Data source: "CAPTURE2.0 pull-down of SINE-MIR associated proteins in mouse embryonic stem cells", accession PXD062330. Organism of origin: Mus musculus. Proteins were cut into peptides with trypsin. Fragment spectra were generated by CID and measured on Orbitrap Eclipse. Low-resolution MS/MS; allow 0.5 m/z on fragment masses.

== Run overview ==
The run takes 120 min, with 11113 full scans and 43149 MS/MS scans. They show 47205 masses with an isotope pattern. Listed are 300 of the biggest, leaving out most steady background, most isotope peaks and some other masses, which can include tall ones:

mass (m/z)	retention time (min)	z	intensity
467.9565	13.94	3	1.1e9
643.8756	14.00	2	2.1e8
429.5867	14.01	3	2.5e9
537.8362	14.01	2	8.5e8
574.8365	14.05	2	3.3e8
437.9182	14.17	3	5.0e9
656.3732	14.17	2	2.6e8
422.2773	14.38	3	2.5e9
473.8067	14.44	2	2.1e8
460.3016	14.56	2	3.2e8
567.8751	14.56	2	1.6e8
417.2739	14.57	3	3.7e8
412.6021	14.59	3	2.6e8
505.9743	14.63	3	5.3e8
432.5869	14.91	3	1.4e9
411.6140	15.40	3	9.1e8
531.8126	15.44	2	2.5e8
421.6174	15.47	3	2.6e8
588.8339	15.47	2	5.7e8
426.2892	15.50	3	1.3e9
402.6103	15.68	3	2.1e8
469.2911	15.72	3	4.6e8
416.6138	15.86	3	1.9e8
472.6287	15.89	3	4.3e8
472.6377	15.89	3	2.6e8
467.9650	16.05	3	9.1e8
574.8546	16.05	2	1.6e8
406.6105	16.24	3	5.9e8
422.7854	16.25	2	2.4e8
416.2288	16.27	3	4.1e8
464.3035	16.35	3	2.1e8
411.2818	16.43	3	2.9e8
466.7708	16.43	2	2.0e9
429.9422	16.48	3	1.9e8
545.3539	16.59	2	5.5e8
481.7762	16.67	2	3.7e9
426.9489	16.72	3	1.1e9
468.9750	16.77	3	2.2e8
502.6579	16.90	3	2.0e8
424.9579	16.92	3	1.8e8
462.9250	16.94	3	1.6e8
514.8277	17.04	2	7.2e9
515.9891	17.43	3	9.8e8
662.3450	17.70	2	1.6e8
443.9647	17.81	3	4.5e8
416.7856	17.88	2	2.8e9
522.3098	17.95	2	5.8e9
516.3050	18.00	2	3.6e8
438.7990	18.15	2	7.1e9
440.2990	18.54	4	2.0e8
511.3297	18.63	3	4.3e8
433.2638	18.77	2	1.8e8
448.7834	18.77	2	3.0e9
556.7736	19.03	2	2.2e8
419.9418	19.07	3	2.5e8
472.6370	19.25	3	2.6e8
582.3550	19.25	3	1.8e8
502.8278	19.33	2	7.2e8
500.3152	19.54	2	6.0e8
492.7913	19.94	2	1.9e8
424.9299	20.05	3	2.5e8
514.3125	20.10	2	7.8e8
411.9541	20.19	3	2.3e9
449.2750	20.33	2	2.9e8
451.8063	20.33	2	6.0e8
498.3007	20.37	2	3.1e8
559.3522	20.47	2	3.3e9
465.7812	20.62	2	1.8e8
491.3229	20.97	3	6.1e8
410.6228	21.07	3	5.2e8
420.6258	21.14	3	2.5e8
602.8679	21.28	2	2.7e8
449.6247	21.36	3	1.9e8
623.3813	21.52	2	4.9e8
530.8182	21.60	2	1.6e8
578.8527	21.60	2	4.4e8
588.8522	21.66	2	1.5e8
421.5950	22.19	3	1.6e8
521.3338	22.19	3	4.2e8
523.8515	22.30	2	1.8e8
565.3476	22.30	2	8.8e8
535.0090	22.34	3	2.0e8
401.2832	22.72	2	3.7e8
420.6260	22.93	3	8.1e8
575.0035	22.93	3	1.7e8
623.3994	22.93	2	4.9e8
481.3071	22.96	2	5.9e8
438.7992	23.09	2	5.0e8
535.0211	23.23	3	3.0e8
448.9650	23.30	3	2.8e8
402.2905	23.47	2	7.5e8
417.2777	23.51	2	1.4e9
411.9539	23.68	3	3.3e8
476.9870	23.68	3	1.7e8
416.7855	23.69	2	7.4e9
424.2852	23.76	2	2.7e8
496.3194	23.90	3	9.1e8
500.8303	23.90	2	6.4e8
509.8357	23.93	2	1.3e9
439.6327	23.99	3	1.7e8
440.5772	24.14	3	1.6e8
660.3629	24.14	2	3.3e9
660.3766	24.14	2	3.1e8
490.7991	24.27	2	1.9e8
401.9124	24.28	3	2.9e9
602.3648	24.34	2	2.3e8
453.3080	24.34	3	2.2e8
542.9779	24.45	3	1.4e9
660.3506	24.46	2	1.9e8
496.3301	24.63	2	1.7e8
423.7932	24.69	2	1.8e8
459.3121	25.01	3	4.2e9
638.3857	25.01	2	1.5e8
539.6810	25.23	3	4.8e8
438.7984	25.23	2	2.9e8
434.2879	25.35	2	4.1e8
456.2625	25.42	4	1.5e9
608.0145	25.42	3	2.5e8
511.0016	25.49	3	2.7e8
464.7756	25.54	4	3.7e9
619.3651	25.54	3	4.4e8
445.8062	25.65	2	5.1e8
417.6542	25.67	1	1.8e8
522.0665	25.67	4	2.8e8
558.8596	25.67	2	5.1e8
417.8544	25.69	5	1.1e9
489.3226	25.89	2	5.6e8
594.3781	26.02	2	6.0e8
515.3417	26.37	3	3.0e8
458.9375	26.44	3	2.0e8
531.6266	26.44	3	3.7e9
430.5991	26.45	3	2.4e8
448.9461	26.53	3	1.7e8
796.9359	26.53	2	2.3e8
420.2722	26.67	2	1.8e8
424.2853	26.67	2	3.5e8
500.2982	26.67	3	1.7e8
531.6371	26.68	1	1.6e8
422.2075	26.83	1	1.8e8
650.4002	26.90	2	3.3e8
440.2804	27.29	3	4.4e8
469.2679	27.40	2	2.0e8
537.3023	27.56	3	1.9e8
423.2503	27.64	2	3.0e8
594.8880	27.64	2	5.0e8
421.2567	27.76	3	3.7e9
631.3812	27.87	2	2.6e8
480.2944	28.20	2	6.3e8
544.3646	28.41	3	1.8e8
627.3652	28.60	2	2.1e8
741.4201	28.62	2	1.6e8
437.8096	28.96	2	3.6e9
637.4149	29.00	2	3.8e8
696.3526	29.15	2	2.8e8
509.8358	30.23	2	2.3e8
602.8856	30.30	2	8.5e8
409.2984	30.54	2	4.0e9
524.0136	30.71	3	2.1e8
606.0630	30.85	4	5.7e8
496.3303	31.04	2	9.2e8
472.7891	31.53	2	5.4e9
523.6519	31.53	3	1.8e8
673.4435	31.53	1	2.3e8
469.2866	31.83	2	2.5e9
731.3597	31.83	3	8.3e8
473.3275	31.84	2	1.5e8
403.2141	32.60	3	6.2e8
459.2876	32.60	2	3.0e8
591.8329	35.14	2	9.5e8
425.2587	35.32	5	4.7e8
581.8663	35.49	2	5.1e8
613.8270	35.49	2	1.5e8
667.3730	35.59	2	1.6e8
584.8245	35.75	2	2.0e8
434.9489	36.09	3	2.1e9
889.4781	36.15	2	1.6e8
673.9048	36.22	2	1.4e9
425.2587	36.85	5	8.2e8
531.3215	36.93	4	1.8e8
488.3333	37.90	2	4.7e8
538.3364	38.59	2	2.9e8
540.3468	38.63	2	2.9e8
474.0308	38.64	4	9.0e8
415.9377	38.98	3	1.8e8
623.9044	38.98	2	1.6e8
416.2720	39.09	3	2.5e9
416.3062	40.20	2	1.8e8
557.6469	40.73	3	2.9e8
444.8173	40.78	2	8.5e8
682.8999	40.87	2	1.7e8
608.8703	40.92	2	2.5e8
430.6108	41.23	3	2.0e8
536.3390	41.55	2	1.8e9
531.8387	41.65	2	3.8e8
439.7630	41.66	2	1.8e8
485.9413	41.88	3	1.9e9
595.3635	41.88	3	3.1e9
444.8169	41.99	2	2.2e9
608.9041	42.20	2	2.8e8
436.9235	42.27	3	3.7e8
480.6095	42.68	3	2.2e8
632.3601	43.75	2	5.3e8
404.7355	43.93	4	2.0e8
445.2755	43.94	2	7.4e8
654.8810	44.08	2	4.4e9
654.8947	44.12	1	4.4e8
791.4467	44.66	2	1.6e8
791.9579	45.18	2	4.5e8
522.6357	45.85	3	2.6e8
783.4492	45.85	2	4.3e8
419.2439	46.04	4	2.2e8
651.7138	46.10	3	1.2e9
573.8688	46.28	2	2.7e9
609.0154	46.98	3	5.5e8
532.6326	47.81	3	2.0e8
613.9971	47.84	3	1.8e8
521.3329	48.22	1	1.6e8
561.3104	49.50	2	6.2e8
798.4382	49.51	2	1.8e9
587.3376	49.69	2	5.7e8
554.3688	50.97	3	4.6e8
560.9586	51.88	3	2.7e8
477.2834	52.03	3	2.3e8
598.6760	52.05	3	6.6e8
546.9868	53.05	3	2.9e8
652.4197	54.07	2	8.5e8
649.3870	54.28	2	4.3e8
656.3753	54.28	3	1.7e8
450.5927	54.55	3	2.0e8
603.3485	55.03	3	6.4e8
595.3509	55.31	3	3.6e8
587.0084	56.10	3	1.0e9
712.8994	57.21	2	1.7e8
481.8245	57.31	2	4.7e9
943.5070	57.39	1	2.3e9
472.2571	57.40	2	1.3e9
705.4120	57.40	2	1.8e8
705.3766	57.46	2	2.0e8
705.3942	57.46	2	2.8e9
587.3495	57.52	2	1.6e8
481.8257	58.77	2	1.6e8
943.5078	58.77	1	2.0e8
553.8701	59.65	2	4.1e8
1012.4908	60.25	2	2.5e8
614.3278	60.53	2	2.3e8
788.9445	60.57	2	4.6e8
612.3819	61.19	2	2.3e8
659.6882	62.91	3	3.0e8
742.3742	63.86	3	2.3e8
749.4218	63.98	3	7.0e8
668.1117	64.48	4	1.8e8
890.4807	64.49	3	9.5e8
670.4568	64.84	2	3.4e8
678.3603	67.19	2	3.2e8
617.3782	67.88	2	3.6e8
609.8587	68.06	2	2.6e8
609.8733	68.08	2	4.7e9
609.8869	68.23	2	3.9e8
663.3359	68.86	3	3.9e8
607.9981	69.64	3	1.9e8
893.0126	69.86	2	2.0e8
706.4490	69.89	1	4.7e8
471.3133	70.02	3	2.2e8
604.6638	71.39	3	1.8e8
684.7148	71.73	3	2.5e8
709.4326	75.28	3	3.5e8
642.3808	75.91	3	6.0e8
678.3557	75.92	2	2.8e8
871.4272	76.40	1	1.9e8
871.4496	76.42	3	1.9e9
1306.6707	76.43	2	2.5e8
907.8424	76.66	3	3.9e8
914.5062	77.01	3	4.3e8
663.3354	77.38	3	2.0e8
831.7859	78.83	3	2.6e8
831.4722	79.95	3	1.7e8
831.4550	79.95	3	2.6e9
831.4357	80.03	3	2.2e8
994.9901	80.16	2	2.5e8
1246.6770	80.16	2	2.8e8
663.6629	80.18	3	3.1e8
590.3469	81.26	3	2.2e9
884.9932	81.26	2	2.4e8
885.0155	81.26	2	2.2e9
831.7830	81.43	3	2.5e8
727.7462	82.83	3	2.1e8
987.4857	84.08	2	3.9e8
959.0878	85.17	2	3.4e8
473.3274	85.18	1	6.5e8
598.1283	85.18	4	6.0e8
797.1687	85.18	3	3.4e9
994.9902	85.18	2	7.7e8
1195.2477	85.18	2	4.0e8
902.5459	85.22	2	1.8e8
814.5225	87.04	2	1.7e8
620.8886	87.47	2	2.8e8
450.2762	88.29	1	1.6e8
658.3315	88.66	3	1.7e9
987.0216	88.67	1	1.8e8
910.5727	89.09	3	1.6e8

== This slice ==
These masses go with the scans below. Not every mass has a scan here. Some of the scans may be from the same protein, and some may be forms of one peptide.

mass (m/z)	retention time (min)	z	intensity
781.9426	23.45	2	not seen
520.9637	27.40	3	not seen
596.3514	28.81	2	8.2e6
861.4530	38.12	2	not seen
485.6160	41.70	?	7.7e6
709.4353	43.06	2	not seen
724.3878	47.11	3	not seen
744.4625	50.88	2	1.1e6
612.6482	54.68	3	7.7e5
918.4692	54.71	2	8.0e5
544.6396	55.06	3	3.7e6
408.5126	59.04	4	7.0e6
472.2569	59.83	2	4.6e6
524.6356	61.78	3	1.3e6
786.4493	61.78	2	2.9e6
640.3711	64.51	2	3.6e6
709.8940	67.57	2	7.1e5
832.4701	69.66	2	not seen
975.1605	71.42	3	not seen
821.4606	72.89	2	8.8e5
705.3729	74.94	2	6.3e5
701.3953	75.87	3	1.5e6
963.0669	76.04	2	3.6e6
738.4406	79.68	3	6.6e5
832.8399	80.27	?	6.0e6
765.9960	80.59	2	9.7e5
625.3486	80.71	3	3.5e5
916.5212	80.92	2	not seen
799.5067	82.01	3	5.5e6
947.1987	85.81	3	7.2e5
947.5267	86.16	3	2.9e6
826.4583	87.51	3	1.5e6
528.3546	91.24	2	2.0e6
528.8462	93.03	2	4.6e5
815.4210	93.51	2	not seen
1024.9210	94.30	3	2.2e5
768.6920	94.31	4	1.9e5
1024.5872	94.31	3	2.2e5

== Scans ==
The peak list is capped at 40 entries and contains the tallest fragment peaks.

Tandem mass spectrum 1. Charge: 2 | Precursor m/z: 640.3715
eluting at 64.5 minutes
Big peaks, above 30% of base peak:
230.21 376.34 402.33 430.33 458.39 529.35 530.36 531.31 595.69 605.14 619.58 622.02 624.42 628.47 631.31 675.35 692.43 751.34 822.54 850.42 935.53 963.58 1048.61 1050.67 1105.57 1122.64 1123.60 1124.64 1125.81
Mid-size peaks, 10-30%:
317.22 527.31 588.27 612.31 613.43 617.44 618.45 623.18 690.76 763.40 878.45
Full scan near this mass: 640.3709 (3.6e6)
Proposed sequence: [TMT6plex]-SIVYWGIGR 0.99
Protein: DNA mismatch repair protein Msh6 (Msh6, P54276)
Annotation: 588.27 y5; 751.34 y6; 376.34 y6^2+; 850.42 y7; 963.58 y8; 317.22 b1; 430.33 b2; 529.35 b3; 692.43 b4; 878.45 b5; 935.53 b6; 1048.61 b7; 1105.57 b8; 402.33 y4 or a2; 631.31 parent-H2O^2+

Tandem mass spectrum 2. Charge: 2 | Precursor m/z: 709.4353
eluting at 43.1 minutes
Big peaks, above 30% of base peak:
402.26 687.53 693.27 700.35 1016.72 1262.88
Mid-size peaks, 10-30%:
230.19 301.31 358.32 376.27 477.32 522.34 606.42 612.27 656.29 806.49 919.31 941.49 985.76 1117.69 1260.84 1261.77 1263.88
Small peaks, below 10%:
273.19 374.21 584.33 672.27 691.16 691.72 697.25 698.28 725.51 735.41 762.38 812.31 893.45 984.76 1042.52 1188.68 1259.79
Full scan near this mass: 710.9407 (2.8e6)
Proposed sequence: [TMT6plex]-ATPILSETK[TMT6plex] 0.99
Protein: DNA mismatch repair protein Msh6 (Msh6, P54276)
Annotation: 376.27 y1; 477.32 y2; 606.42 y3; 693.27 y4; 806.49 y5; 1016.72 y7; 1117.69 y8; 301.31 b1; 402.26 b2; 612.27 b4; 725.51 b5; 941.49 b7; 1042.52 b8; 358.32 y1-H2O; 273.19 a1; 374.21 a2; 584.33 a4; 700.35 parent-H2O^2+

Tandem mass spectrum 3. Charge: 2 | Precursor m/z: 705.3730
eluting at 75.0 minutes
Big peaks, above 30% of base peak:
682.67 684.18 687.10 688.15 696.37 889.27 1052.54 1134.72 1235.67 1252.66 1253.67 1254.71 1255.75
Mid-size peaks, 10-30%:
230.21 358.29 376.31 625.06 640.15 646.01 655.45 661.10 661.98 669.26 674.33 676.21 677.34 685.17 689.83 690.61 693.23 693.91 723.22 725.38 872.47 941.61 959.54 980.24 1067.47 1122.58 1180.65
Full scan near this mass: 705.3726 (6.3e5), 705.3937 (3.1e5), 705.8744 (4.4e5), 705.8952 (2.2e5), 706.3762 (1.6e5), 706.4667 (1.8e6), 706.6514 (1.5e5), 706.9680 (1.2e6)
Proposed sequence: [TMT6plex]-QYGFFSYLR 0.99
Protein: Structural maintenance of chromosomes protein 5 (Smc5, Q8CG46)
Annotation: 1052.54 y8; 358.29 b1; 725.38 b4; 872.47 b5; 959.54 b6; 1122.58 b7; 1235.67 b8; 696.37 parent-H2O^2+

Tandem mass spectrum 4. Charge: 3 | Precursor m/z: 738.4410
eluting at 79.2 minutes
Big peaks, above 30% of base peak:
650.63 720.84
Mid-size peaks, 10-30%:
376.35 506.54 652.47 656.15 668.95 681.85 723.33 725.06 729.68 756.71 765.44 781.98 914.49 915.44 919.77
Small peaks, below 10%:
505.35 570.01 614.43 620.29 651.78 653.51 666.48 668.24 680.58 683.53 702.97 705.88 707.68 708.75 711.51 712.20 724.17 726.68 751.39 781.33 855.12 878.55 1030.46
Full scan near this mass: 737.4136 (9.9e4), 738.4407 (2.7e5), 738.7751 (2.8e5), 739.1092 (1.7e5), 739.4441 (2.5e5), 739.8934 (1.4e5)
Proposed sequence: [TMT6plex]-TLVAHYPPVQILFEK[TMT6plex] 0.99
Protein: DNA mismatch repair protein Msh6 (Msh6, P54276)
Annotation: 376.35 y1; 505.35 y2; 652.47 y3; 765.44 y4; 878.55 y5; 650.63 y9^2+; 614.43 b4; 751.39 b5; 914.49 b6; 506.54 b7^2+; 725.06 b11^2+; 855.12 b13^2+; 919.77 b14^2+; 653.51 y3 13C; 915.44 b6 13C

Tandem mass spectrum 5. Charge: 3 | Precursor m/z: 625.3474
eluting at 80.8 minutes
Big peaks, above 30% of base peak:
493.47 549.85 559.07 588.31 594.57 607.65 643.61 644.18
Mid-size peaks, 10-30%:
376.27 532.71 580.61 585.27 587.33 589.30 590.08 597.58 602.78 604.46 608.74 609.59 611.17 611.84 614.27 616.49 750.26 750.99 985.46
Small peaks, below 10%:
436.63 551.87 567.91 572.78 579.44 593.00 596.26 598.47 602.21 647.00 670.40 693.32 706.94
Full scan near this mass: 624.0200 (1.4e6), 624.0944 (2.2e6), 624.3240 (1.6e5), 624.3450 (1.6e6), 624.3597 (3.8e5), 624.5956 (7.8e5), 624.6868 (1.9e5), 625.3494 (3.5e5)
Proposed sequence: [TMT6plex]-LDAVEDLMAVPDK[TMT6plex] 0.90
Protein: DNA mismatch repair protein Msh6 (Msh6, P54276)
Annotation: 376.27 y1; 588.31 y3; 985.46 b7; 493.47 b7^2+; 594.57 b9^2+; 643.61 b10^2+; 750.26 b12^2+; 670.40 y4-NH3; 549.85 b8-H2O^2+; 585.27 b9-H2O^2+; 559.07 b8^2+ or y8^2+; 589.30 y3 13C

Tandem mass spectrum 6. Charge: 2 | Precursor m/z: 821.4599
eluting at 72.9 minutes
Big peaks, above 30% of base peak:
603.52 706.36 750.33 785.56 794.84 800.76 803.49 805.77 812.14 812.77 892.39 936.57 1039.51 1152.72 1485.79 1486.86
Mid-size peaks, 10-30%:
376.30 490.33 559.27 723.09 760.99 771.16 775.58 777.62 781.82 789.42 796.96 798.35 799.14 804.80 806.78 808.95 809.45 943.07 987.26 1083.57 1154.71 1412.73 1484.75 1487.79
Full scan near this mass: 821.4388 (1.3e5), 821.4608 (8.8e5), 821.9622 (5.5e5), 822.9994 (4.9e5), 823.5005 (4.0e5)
Proposed sequence: [TMT6plex]-NQSFWFINK[TMT6plex] 0.99
Protein: Structural maintenance of chromosomes protein 5 (Smc5, Q8CG46)
Annotation: 376.30 y1; 490.33 y2; 603.52 y3; 750.33 y4; 936.57 y5; 1083.57 y6; 559.27 b3; 706.36 b4; 892.39 b5; 1039.51 b6; 1152.72 b7; 812.77 parent-H2O^2+

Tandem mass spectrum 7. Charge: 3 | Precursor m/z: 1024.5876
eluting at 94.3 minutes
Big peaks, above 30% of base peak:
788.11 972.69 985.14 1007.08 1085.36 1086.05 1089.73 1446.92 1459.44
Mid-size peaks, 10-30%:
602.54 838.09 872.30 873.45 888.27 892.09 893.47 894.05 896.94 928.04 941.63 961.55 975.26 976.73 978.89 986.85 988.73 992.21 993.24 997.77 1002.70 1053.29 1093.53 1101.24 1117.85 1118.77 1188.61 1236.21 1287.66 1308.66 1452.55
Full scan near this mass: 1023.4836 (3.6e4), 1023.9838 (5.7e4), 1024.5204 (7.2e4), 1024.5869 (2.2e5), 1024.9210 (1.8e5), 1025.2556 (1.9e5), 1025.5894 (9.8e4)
Proposed sequence: [TMT6plex]-LDAVEDLMAVPDK[TMT6plex]VTEVADLLK[TMT6plex] 0.90
Protein: DNA mismatch repair protein Msh6 (Msh6, P54276)
Annotation: 788.11 y5; 893.47 y12^2+; 978.89 y14^2+; 872.30 b6; 985.14 b7; 928.04 b13^2+

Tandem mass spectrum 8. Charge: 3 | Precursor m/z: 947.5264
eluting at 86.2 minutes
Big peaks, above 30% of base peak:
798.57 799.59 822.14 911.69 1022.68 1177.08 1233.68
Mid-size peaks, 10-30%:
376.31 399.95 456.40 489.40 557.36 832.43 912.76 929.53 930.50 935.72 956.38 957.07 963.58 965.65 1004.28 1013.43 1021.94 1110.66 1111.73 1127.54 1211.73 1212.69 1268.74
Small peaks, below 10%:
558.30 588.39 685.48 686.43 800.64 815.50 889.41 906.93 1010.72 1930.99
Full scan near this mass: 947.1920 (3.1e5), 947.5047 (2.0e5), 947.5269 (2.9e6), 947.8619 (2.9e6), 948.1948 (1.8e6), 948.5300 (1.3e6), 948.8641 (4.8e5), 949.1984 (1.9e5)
Proposed sequence: [TMT6plex]-TLLEGGYFTGN[Deamidated]GDSSTVLPLVLK[TMT6plex] 0.90
Protein: DNA mismatch repair protein Msh6 (Msh6, P54276)
Annotation: 376.31 y1; 489.40 y2; 588.39 y3; 798.57 y5; 399.95 y5^2+; 911.69 y6; 456.40 y6^2+; 1010.72 y7; 815.50 y14^2+; 557.36 b3; 686.43 b4; 963.58 b7; 1110.66 b8; 1211.73 b9; 1268.74 b10; 822.14 b14^2+; 965.65 b17^2+; 1021.94 b18^2+; 1127.54 b20^2+; 1177.08 b21^2+; 906.93 b16-H2O^2+; 799.59 y5 13C; 912.76 y6 13C; 1212.69 b9 13C

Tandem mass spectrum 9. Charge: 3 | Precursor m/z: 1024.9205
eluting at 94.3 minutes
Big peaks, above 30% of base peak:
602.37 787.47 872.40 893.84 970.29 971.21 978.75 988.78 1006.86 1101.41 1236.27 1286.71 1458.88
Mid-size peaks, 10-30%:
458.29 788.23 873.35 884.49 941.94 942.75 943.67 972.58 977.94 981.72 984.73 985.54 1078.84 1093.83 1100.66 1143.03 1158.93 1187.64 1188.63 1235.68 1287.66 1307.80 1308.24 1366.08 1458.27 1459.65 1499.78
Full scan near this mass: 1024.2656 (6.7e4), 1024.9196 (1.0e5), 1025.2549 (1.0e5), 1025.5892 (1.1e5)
Proposed sequence: [TMT6plex]-LDAVEDLMAVPDK[TMT6plex]VTEVADLLK[TMT6plex] selected as M+1 0.90
Protein: DNA mismatch repair protein Msh6 (Msh6, P54276)
Annotation: 602.37 y3; 787.47 y10^2+; 893.84 y12^2+; 978.75 y14^2+; 1307.80 y20^2+; 458.29 b2; 872.40 b6; 1187.64 b9; 1286.71 b10; 977.94 b14^2+; 1143.03 b17^2+; 1235.68 b19^2+; 884.49 y12-H2O^2+; 1100.66 y16^2+ or y8-NH3; 873.35 b6 13C; 1188.63 b9 13C; 1287.66 b10 13C

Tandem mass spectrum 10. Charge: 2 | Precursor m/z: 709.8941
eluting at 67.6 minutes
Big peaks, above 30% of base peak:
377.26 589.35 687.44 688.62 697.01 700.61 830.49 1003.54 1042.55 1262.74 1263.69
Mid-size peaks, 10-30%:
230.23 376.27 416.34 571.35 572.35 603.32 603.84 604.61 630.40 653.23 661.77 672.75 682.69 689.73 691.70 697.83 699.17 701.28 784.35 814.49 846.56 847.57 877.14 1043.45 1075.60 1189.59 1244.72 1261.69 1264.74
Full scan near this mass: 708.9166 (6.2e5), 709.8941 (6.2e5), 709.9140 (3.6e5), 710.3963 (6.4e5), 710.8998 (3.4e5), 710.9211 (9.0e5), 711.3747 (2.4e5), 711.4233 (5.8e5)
Proposed sequence: [TMT6plex]-FPDLTAELQR 0.90
Protein: DNA mismatch repair protein Msh6 (Msh6, P54276)
Annotation: 416.34 y3; 830.49 y7; 1042.55 y9; 377.26 b1; 589.35 b3; 1003.54 b7; 1244.72 b9; 571.35 b3-H2O; 700.61 parent-H2O^2+; 1043.45 y9 13C

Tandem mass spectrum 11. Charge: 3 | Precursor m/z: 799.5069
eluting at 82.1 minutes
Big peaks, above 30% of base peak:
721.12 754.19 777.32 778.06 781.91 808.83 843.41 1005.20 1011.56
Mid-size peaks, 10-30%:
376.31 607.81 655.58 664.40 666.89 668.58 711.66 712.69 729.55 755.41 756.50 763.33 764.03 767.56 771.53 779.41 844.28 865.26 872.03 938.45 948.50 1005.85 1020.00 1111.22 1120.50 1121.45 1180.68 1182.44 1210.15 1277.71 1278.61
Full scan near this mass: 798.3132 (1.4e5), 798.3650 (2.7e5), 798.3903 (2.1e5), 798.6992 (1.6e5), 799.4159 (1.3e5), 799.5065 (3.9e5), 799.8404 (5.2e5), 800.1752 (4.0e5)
Proposed sequence: unknown

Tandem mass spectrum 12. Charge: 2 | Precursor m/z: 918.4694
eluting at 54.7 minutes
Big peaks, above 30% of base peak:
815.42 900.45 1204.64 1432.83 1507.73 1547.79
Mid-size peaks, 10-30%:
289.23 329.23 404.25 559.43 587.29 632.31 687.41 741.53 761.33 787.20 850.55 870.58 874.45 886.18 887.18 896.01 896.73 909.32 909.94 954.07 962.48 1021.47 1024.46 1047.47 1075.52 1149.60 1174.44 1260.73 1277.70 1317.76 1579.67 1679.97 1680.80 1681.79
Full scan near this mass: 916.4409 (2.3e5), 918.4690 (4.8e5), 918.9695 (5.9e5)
Proposed sequence: [TMT6plex]-VTEQQFIELDDNR 0.99
Protein: Structural maintenance of chromosomes protein 5 (Smc5, Q8CG46)
Annotation: 289.23 y2; 404.25 y3; 632.31 y5; 761.33 y6; 874.45 y7; 1021.47 y8; 1149.60 y9; 1277.70 y10; 1507.73 y12; 329.23 b1; 559.43 b3; 687.41 b4; 815.42 b5; 962.48 b6; 1075.52 b7; 1204.64 b8; 1317.76 b9; 1432.83 b10; 1547.79 b11; 909.32 parent-H2O^2+

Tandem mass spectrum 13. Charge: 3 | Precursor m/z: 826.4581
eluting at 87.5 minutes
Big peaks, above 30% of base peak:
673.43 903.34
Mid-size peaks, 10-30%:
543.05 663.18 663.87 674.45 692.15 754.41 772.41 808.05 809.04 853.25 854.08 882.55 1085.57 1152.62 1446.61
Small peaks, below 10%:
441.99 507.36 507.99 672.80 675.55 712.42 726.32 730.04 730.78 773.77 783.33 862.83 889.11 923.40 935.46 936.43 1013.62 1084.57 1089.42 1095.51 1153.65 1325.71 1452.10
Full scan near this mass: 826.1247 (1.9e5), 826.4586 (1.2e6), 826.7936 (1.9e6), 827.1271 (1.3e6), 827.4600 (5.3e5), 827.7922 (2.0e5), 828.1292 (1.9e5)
Proposed sequence: [TMT6plex]-QAGLLAVMAQLGC[Carbamidomethyl]YVPAEK[TMT6plex] 0.99
Protein: DNA mismatch repair protein Msh6 (Msh6, P54276)
Annotation: 673.43 y4; 772.41 y5; 935.46 y6; 1095.51 y7; 1152.62 y8; 712.42 b5; 882.55 b7; 1013.62 b8; 507.36 b8^2+; 1084.57 b9; 543.05 b9^2+; 1325.71 b11; 663.87 b11^2+; 692.15 b12^2+; 853.25 b14^2+; 903.34 b15^2+; 754.41 y5-H2O; 674.45 y4 13C; 1153.65 y8 13C

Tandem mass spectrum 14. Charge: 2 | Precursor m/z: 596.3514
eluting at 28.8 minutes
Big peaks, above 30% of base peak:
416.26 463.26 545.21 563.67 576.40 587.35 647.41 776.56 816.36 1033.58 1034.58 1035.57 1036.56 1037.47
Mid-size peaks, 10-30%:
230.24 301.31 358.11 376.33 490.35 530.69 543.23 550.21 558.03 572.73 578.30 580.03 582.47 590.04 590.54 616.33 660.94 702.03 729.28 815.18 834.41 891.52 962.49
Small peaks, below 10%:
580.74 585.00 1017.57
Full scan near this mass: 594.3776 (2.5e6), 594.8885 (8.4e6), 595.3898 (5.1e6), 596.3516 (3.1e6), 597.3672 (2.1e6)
Proposed sequence: [TMT6plex]-ADEALSK[TMT6plex] 0.99
Protein: DNA mismatch repair protein Msh6 (Msh6, P54276)
Annotation: 376.33 y1; 463.26 y2; 576.40 y3; 647.41 y4; 776.56 y5; 891.52 y6; 301.31 b1; 416.26 b2; 545.21 b3; 616.33 b4; 729.28 b5; 816.36 b6; 587.35 parent-H2O^2+

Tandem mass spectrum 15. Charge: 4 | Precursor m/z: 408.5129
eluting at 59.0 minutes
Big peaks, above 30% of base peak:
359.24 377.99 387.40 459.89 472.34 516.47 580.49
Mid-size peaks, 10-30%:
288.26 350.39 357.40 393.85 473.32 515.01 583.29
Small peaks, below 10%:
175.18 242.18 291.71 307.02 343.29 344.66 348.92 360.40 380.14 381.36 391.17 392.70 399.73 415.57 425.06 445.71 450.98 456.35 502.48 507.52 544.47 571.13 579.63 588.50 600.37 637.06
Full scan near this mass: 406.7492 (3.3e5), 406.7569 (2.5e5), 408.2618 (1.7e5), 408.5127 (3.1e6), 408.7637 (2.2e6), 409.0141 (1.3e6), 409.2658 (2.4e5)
Proposed sequence: [TMT6plex]-ELSELK[TMT6plex]PK[TMT6plex] 0.80 or another sequence or form 0.20
Protein: Cysteine and histidine-rich domain-containing protein 1 (Chordc1, Q9D1P4), if the peptide is right
Annotation: 580.49 y6^2+; 387.40 y6^3+; 637.06 y7^2+; 359.24 b1; 344.66 b4^2+; 456.35 y2-NH3; 472.34 b2 or y4^2+; 360.40 b1 13C

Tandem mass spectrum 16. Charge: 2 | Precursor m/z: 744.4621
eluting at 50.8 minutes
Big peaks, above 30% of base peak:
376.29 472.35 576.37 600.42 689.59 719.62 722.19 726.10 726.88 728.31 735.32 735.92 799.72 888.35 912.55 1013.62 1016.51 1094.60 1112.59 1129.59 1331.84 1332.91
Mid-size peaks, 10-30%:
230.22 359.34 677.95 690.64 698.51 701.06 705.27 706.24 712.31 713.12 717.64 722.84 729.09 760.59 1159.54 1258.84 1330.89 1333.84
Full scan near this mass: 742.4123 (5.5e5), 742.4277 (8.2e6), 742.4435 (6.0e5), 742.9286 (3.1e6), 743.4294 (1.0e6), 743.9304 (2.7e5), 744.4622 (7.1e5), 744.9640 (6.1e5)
Proposed sequence: [TMT6plex]-ELQQALTVK[TMT6plex] 0.99
Protein: Structural maintenance of chromosomes protein 5 (Smc5, Q8CG46)
Annotation: 376.29 y1; 576.37 y3; 689.59 y4; 760.59 y5; 888.35 y6; 1016.51 y7; 1129.59 y8; 359.34 b1; 472.35 b2; 600.42 b3; 728.31 b4; 912.55 b6; 1013.62 b7; 1112.59 b8; 1094.60 b8-H2O; 735.32 parent-H2O^2+; 690.64 y4 13C

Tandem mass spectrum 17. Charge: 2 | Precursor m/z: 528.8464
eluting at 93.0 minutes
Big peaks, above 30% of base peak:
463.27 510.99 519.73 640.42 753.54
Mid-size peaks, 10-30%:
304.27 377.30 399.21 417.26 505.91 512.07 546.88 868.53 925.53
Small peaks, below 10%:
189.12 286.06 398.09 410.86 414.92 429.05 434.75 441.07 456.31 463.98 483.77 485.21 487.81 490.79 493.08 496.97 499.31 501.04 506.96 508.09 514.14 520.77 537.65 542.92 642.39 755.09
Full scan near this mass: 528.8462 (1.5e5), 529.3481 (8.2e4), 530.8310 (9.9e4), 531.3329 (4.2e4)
Proposed sequence: [TMT6plex]-LLALIN[Deamidated]GL 0.99
Protein: DNA mismatch repair protein Msh6 (Msh6, P54276)
Annotation: 189.12 y2; 304.27 y3; 417.26 y4; 456.31 b2; 640.42 b4; 753.54 b5; 868.53 b6; 925.53 b7; 286.06 y3-H2O; 399.21 y4-H2O; 499.31 a3; 519.73 parent-H2O^2+

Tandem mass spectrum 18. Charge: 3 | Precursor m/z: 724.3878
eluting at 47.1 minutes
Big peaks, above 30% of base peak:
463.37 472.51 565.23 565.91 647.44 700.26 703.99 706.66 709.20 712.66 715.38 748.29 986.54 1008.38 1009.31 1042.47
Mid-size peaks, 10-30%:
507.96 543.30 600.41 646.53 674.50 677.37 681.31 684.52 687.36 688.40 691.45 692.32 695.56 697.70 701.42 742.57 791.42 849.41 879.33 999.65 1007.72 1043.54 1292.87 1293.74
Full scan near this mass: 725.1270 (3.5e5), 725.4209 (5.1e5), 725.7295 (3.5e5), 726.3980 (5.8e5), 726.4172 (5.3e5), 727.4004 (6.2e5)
Proposed sequence: [TMT6plex]-NK[TMT6plex]LEADYMASSSQLR 0.99
Protein: Structural maintenance of chromosomes protein 5 (Smc5, Q8CG46)
Annotation: 677.37 y6; 879.33 y8; 1042.47 y9; 472.51 b4^2+; 507.96 b5^2+; 565.23 b6^2+; 1292.87 b7; 712.66 b8^2+; 791.42 b10^2+; 684.52 b2-NH3; 748.29 y7 or b9^2+; 1043.54 y9 13C

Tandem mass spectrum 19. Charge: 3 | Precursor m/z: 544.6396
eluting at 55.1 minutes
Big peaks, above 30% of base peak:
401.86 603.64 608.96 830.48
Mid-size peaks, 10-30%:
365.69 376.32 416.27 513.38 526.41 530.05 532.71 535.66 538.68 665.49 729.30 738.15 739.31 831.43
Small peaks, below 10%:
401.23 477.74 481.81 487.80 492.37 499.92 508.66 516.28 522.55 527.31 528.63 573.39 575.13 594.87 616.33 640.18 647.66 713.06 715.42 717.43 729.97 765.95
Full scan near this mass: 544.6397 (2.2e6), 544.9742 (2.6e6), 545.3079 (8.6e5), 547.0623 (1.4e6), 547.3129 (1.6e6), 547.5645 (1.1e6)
Proposed sequence: [TMT6plex]-GRFPDLTAELQR 0.99
Protein: DNA mismatch repair protein Msh6 (Msh6, P54276)
Annotation: 416.27 y3; 616.33 y5; 717.43 y6; 830.48 y7; 401.86 b5^2+; 608.96 b9^2+; 665.49 b10^2+; 729.30 b11^2+; 573.39 b3-NH3; 538.68 parent-H2O^3+; 831.43 y7 13C

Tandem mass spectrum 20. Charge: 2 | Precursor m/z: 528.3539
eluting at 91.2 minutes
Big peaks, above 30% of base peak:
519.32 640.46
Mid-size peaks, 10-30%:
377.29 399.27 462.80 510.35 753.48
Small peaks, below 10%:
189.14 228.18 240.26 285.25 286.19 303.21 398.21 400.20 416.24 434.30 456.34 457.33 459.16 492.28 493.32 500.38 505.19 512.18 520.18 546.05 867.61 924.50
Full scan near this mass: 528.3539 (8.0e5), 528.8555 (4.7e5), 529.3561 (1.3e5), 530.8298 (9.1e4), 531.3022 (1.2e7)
Compared with scan 17, the neutral mass is about 0.99 Da lighter. Recurring here: that scan's b2, b4, b5 and y2.
Proposed sequence: [TMT6plex]-LLALINGL 0.99
Protein: DNA mismatch repair protein Msh6 (Msh6, P54276)
Annotation: 189.14 y2; 303.21 y3; 416.24 y4; 456.34 b2; 640.46 b4; 753.48 b5; 867.61 b6; 924.50 b7; 286.19 y3-NH3; 399.27 y4-NH3; 512.18 y5-NH3; 510.35 b3-NH3; 519.32 parent-H2O^2+; 400.20 y4-NH3 13C; 457.33 b2 13C

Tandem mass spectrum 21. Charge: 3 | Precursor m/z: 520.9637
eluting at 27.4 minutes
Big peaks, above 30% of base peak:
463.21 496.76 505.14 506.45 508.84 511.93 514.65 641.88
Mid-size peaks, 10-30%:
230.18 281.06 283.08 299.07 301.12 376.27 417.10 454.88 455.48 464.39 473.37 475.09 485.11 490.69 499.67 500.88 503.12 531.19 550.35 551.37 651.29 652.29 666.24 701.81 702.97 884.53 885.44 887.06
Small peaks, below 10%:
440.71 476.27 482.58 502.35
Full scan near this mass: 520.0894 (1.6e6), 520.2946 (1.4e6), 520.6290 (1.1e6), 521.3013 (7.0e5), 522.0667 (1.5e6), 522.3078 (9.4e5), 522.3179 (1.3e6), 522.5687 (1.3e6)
Proposed sequence: unidentified

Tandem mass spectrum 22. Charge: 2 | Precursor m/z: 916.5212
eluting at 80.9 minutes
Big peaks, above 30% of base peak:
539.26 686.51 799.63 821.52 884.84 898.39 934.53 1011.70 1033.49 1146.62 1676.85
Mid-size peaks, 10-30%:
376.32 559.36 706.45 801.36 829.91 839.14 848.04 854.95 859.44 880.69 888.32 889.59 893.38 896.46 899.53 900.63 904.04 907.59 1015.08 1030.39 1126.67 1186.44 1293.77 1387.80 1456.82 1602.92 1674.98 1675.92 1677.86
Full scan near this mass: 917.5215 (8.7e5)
Proposed sequence: [TMT6plex]-SQNFDLVIFYK[TMT6plex] 0.99
Protein: DNA mismatch repair protein Msh6 (Msh6, P54276)
Annotation: 376.32 y1; 539.26 y2; 686.51 y3; 799.63 y4; 1011.70 y6; 1126.67 y7; 1387.80 y9; 559.36 b3; 706.45 b4; 821.52 b5; 934.53 b6; 1033.49 b7; 1146.62 b8; 1293.77 b9; 1456.82 b10; 907.59 parent-H2O^2+

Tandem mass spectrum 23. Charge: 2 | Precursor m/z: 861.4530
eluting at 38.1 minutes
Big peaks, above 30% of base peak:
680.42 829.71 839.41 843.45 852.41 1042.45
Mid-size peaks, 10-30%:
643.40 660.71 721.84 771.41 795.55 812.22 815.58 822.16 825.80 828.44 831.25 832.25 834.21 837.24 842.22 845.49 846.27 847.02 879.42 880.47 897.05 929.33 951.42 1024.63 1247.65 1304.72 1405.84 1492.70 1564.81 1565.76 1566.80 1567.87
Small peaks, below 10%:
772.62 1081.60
Proposed sequence: [TMT6plex]-STGPAQASLPSSSFR 0.99
Protein: PR domain zinc finger protein 2 (Prdm2, A2A7B5)
Annotation: 680.42 y6; 951.42 y9; 1247.65 y12; 1304.72 y13; 1405.84 y14; 643.40 b5; 771.41 b6; 929.33 b8; 1042.45 b9; 1024.63 b9-H2O; 852.41 parent-H2O^2+

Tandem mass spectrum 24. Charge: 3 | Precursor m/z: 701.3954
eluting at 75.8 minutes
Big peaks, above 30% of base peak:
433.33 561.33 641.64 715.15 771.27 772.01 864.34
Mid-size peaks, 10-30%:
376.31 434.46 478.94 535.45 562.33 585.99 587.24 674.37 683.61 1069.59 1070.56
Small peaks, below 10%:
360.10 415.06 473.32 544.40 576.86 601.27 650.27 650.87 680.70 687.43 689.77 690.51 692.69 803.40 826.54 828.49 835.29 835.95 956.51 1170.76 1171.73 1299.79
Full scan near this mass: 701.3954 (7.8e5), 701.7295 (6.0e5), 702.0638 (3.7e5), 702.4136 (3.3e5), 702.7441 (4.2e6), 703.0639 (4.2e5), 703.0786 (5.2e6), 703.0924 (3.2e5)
Proposed sequence: [TMT6plex]-EVEIQQLTEELQGK[TMT6plex] 0.99
Protein: Structural maintenance of chromosomes protein 5 (Smc5, Q8CG46)
Annotation: 376.31 y1; 433.33 y2; 561.33 y3; 674.37 y4; 803.40 y5; 828.49 b5; 956.51 b6; 478.94 b6^2+; 1069.59 b7; 535.45 b7^2+; 1170.76 b8; 585.99 b8^2+; 1299.79 b9; 650.27 b9^2+; 715.15 b10^2+; 771.27 b11^2+; 835.29 b12^2+; 864.34 b13^2+; 544.40 y3-NH3; 576.86 b8-H2O^2+; 641.64 b9-H2O^2+; 826.54 b12-H2O^2+; 434.46 y2 13C; 562.33 y3 13C; 1070.56 b7 13C; 1171.73 b8 13C

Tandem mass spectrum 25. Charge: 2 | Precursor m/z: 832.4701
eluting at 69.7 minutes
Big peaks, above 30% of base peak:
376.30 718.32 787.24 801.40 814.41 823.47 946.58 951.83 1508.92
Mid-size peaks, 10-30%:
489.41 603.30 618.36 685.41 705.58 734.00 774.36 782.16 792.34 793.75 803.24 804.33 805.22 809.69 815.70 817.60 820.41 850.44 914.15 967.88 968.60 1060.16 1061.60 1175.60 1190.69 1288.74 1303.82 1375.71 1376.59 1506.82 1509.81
Proposed sequence: [TMT6plex]-MIEDLQSELK[TMT6plex] 0.99
Protein: Structural maintenance of chromosomes protein 5 (Smc5, Q8CG46)
Annotation: 376.30 y1; 489.41 y2; 618.36 y3; 705.58 y4; 946.58 y6; 1061.60 y7; 1190.69 y8; 1303.82 y9; 603.30 b3; 718.32 b4; 1175.60 b8; 1288.74 b9; 823.47 parent-H2O^2+

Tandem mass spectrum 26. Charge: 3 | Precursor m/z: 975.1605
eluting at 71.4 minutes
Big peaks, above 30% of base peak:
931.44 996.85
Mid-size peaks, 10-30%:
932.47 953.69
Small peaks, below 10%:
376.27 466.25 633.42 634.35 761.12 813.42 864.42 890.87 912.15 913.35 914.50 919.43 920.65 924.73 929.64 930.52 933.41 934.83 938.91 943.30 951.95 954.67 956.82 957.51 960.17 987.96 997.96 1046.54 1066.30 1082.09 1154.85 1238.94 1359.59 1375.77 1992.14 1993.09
Proposed sequence: [TMT6plex]-ASSSAQAVPPSSC[Carbamidomethyl]DFSPGDLVWAK[TMT6plex] selected as M+1 0.60 or another sequence or form 0.40
Protein: DNA mismatch repair protein Msh6 (Msh6, P54276), if the peptide is right
Annotation: 376.27 y1; 1992.14 y16; 996.85 y16^2+; 931.44 b8; 953.69 b17^2+; 1238.94 b22^2+; 914.50 b8-NH3; 932.47 b8 13C

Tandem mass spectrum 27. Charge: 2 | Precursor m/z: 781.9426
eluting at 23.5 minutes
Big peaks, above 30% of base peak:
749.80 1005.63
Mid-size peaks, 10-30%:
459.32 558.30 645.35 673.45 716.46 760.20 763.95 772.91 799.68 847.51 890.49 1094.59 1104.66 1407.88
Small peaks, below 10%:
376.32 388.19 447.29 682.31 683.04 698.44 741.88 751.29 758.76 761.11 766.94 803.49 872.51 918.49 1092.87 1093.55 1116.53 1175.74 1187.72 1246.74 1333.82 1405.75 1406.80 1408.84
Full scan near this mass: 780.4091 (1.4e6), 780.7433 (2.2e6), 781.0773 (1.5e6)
Proposed sequence: [TMT6plex]-SAAVSASSPEAK[TMT6plex] 0.99
Protein: DNA mismatch repair protein Msh6 (Msh6, P54276)
Annotation: 376.32 y1; 447.29 y2; 673.45 y4; 847.51 y6; 918.49 y7; 1005.63 y8; 1104.66 y9; 1175.74 y10; 1246.74 y11; 388.19 b2; 459.32 b3; 558.30 b4; 645.35 b5; 716.46 b6; 803.49 b7; 890.49 b8; 1116.53 b10; 1187.72 b11; 698.44 b6-H2O; 872.51 b8-H2O; 772.91 parent-H2O^2+

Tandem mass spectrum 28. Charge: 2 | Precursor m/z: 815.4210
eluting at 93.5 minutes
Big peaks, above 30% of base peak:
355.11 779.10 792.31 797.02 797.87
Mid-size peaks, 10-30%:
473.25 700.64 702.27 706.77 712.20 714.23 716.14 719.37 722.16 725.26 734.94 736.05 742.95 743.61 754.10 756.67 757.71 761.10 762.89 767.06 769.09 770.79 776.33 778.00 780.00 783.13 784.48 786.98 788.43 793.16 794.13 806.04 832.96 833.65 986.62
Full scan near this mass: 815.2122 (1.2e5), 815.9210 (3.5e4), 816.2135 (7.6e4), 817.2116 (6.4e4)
Proposed sequence: [TMT6plex]-SFLSMIGMMLDR 0.60 or [TMT6plex]-EQAGGGGGGGARRDR 0.15 or another sequence or form 0.25
Different peptides fit this precursor.
Protein: WD repeat domain 36 (Wdr36, Q3TAQ9), if the peptide is right
Annotation (top candidate): 722.16 y6

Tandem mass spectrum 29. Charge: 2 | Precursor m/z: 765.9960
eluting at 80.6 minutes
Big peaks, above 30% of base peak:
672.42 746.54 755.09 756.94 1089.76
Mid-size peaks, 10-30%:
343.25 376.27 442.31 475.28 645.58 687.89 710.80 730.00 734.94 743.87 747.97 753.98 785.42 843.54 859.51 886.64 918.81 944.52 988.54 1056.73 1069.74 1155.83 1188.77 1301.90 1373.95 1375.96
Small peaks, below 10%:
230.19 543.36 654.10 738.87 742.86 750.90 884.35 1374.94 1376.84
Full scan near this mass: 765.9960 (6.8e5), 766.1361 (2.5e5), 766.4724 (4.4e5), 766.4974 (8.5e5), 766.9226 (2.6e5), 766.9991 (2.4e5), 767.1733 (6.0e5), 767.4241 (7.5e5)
Proposed sequence: [TMT6plex]-LVTELTGLVK[TMT6plex] 0.99
Protein: Structural maintenance of chromosomes protein 5 (Smc5, Q8CG46)
Annotation: 376.27 y1; 475.28 y2; 645.58 y4; 746.54 y5; 859.51 y6; 988.54 y7; 1089.76 y8; 1188.77 y9; 343.25 b1; 442.31 b2; 543.36 b3; 672.42 b4; 785.42 b5; 886.64 b6; 1056.73 b8; 1155.83 b9; 756.94 parent-H2O^2+

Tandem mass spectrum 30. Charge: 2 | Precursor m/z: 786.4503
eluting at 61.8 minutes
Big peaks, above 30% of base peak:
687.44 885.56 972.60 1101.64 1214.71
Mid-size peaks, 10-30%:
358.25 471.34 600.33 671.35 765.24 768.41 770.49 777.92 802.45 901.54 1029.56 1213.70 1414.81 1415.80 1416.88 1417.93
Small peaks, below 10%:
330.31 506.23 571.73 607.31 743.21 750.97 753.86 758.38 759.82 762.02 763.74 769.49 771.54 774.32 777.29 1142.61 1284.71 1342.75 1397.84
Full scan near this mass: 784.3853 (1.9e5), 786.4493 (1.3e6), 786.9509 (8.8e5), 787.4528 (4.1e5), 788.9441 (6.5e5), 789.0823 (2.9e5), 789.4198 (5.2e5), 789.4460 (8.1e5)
Proposed sequence: [TMT6plex]-QLEAVDSGLAALR 0.99
Protein: Structural maintenance of chromosomes protein 5 (Smc5, Q8CG46)
Annotation: 687.44 y7; 802.45 y8; 901.54 y9; 972.60 y10; 1101.64 y11; 1214.71 y12; 358.25 b1; 471.34 b2; 671.35 b4; 770.49 b5; 885.56 b6; 1029.56 b8; 1142.61 b9; 1213.70 b10; 1284.71 b11; 1397.84 b12; 330.31 a1; 600.33 b3 or y6; 777.29 parent-H2O^2+; 771.54 b5 13C

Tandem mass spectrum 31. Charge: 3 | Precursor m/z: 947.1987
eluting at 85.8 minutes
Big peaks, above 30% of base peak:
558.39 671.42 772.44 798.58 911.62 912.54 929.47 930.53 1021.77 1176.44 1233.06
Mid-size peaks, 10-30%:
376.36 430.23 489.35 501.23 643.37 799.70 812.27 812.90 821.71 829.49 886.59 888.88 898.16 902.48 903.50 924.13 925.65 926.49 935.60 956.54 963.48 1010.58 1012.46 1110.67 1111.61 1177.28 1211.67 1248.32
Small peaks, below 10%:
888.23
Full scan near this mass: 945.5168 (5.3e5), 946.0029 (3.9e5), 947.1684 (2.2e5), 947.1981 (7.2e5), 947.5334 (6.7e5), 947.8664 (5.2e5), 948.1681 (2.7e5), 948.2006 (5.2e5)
Relative to scan 8, the neutral mass is about 0.98 Da lighter. Recurring here: scan 8's b9, b14^2+, b18^2+, y1, y2, y5, y6 and y7.
Proposed sequence: [TMT6plex]-TLLEGGYFTGNGDSSTVLPLVLK[TMT6plex] 0.90
Protein: DNA mismatch repair protein Msh6 (Msh6, P54276)
Annotation: 376.36 y1; 489.35 y2; 798.58 y5; 911.62 y6; 1010.58 y7; 643.37 y10^2+; 963.48 b7; 1110.67 b8; 1211.67 b9; 821.71 b14^2+; 1021.77 b18^2+; 1176.44 b21^2+; 1233.06 b22^2+; 772.44 a6; 799.70 y5 13C; 912.54 y6 13C; 1111.61 b8 13C

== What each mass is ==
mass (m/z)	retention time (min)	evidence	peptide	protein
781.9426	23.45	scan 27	[TMT6plex]-SAAVSASSPEAK[TMT6plex]	Msh6
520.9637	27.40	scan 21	not assigned	-
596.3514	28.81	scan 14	[TMT6plex]-ADEALSK[TMT6plex]	Msh6
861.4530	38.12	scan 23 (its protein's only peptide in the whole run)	[TMT6plex]-STGPAQASLPSSSFR	Prdm2 (rests on one peptide)
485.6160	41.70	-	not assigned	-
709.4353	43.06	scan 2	[TMT6plex]-ATPILSETK[TMT6plex]	Msh6
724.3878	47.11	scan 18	[TMT6plex]-NK[TMT6plex]LEADYMASSSQLR	Smc5
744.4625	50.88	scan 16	[TMT6plex]-ELQQALTVK[TMT6plex]	Smc5
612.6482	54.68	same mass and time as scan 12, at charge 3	[TMT6plex]-VTEQQFIELDDNR	Smc5
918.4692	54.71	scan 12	[TMT6plex]-VTEQQFIELDDNR	Smc5
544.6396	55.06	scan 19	[TMT6plex]-GRFPDLTAELQR	Msh6
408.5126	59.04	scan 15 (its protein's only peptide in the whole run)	[TMT6plex]-ELSELK[TMT6plex]PK[TMT6plex] (uncertain)	Chordc1, if the peptide is right (rests on one peptide)
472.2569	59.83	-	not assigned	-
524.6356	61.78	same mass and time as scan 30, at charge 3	[TMT6plex]-QLEAVDSGLAALR	Smc5
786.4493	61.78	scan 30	[TMT6plex]-QLEAVDSGLAALR	Smc5
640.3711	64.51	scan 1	[TMT6plex]-SIVYWGIGR	Msh6
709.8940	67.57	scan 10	[TMT6plex]-FPDLTAELQR	Msh6
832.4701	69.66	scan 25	[TMT6plex]-MIEDLQSELK[TMT6plex]	Smc5
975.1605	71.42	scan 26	[TMT6plex]-ASSSAQAVPPSSC[Carbamidomethyl]DFSPGDLVWAK[TMT6plex] selected as M+1 (uncertain)	Msh6, if the peptide is right
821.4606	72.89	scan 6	[TMT6plex]-NQSFWFINK[TMT6plex]	Smc5
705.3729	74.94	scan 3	[TMT6plex]-QYGFFSYLR	Smc5
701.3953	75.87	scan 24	[TMT6plex]-EVEIQQLTEELQGK[TMT6plex]	Smc5
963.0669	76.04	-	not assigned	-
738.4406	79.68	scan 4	[TMT6plex]-TLVAHYPPVQILFEK[TMT6plex]	Msh6
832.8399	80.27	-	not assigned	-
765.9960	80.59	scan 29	[TMT6plex]-LVTELTGLVK[TMT6plex]	Smc5
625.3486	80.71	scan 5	[TMT6plex]-LDAVEDLMAVPDK[TMT6plex]	Msh6
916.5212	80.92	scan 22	[TMT6plex]-SQNFDLVIFYK[TMT6plex]	Msh6
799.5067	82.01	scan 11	not assigned	-
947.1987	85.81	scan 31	[TMT6plex]-TLLEGGYFTGNGDSSTVLPLVLK[TMT6plex]	Msh6
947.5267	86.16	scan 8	[TMT6plex]-TLLEGGYFTGN[Deamidated]GDSSTVLPLVLK[TMT6plex]	Msh6
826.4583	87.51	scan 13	[TMT6plex]-QAGLLAVMAQLGC[Carbamidomethyl]YVPAEK[TMT6plex]	Msh6
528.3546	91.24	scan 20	[TMT6plex]-LLALINGL	Msh6
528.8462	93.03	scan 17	[TMT6plex]-LLALIN[Deamidated]GL	Msh6
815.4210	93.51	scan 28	[TMT6plex]-SFLSMIGMMLDR (uncertain)	Wdr36, if the peptide is right
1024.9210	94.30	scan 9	[TMT6plex]-LDAVEDLMAVPDK[TMT6plex]VTEVADLLK[TMT6plex] selected as M+1	Msh6
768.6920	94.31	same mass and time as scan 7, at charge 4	[TMT6plex]-LDAVEDLMAVPDK[TMT6plex]VTEVADLLK[TMT6plex]	Msh6
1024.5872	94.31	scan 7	[TMT6plex]-LDAVEDLMAVPDK[TMT6plex]VTEVADLLK[TMT6plex]	Msh6

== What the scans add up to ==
- Scans 1, 2, 4, 5, 7, 8, 9, 10, 13, 14, 17, 19, 20, 22, 27 and 31: 13 peptides of DNA mismatch repair protein Msh6 (Msh6, P54276). These scans cover residues 56-67, 179-185, 325-333, 417-427, 583-597, 635-657, 789-810, 897-908, 963-971, 1144-1162 and 1351-1358 of its 1358 residues. Scan 26 may belong here too.
- Scans 3, 6, 12, 16, 18, 24, 25, 29 and 30: 9 peptides of Structural maintenance of chromosomes protein 5 (Smc5, Q8CG46). These scans cover residues 145-153, 354-362, 379-388, 559-567, 665-677, 749-758, 782-809 and 897-910 of its 1101 residues.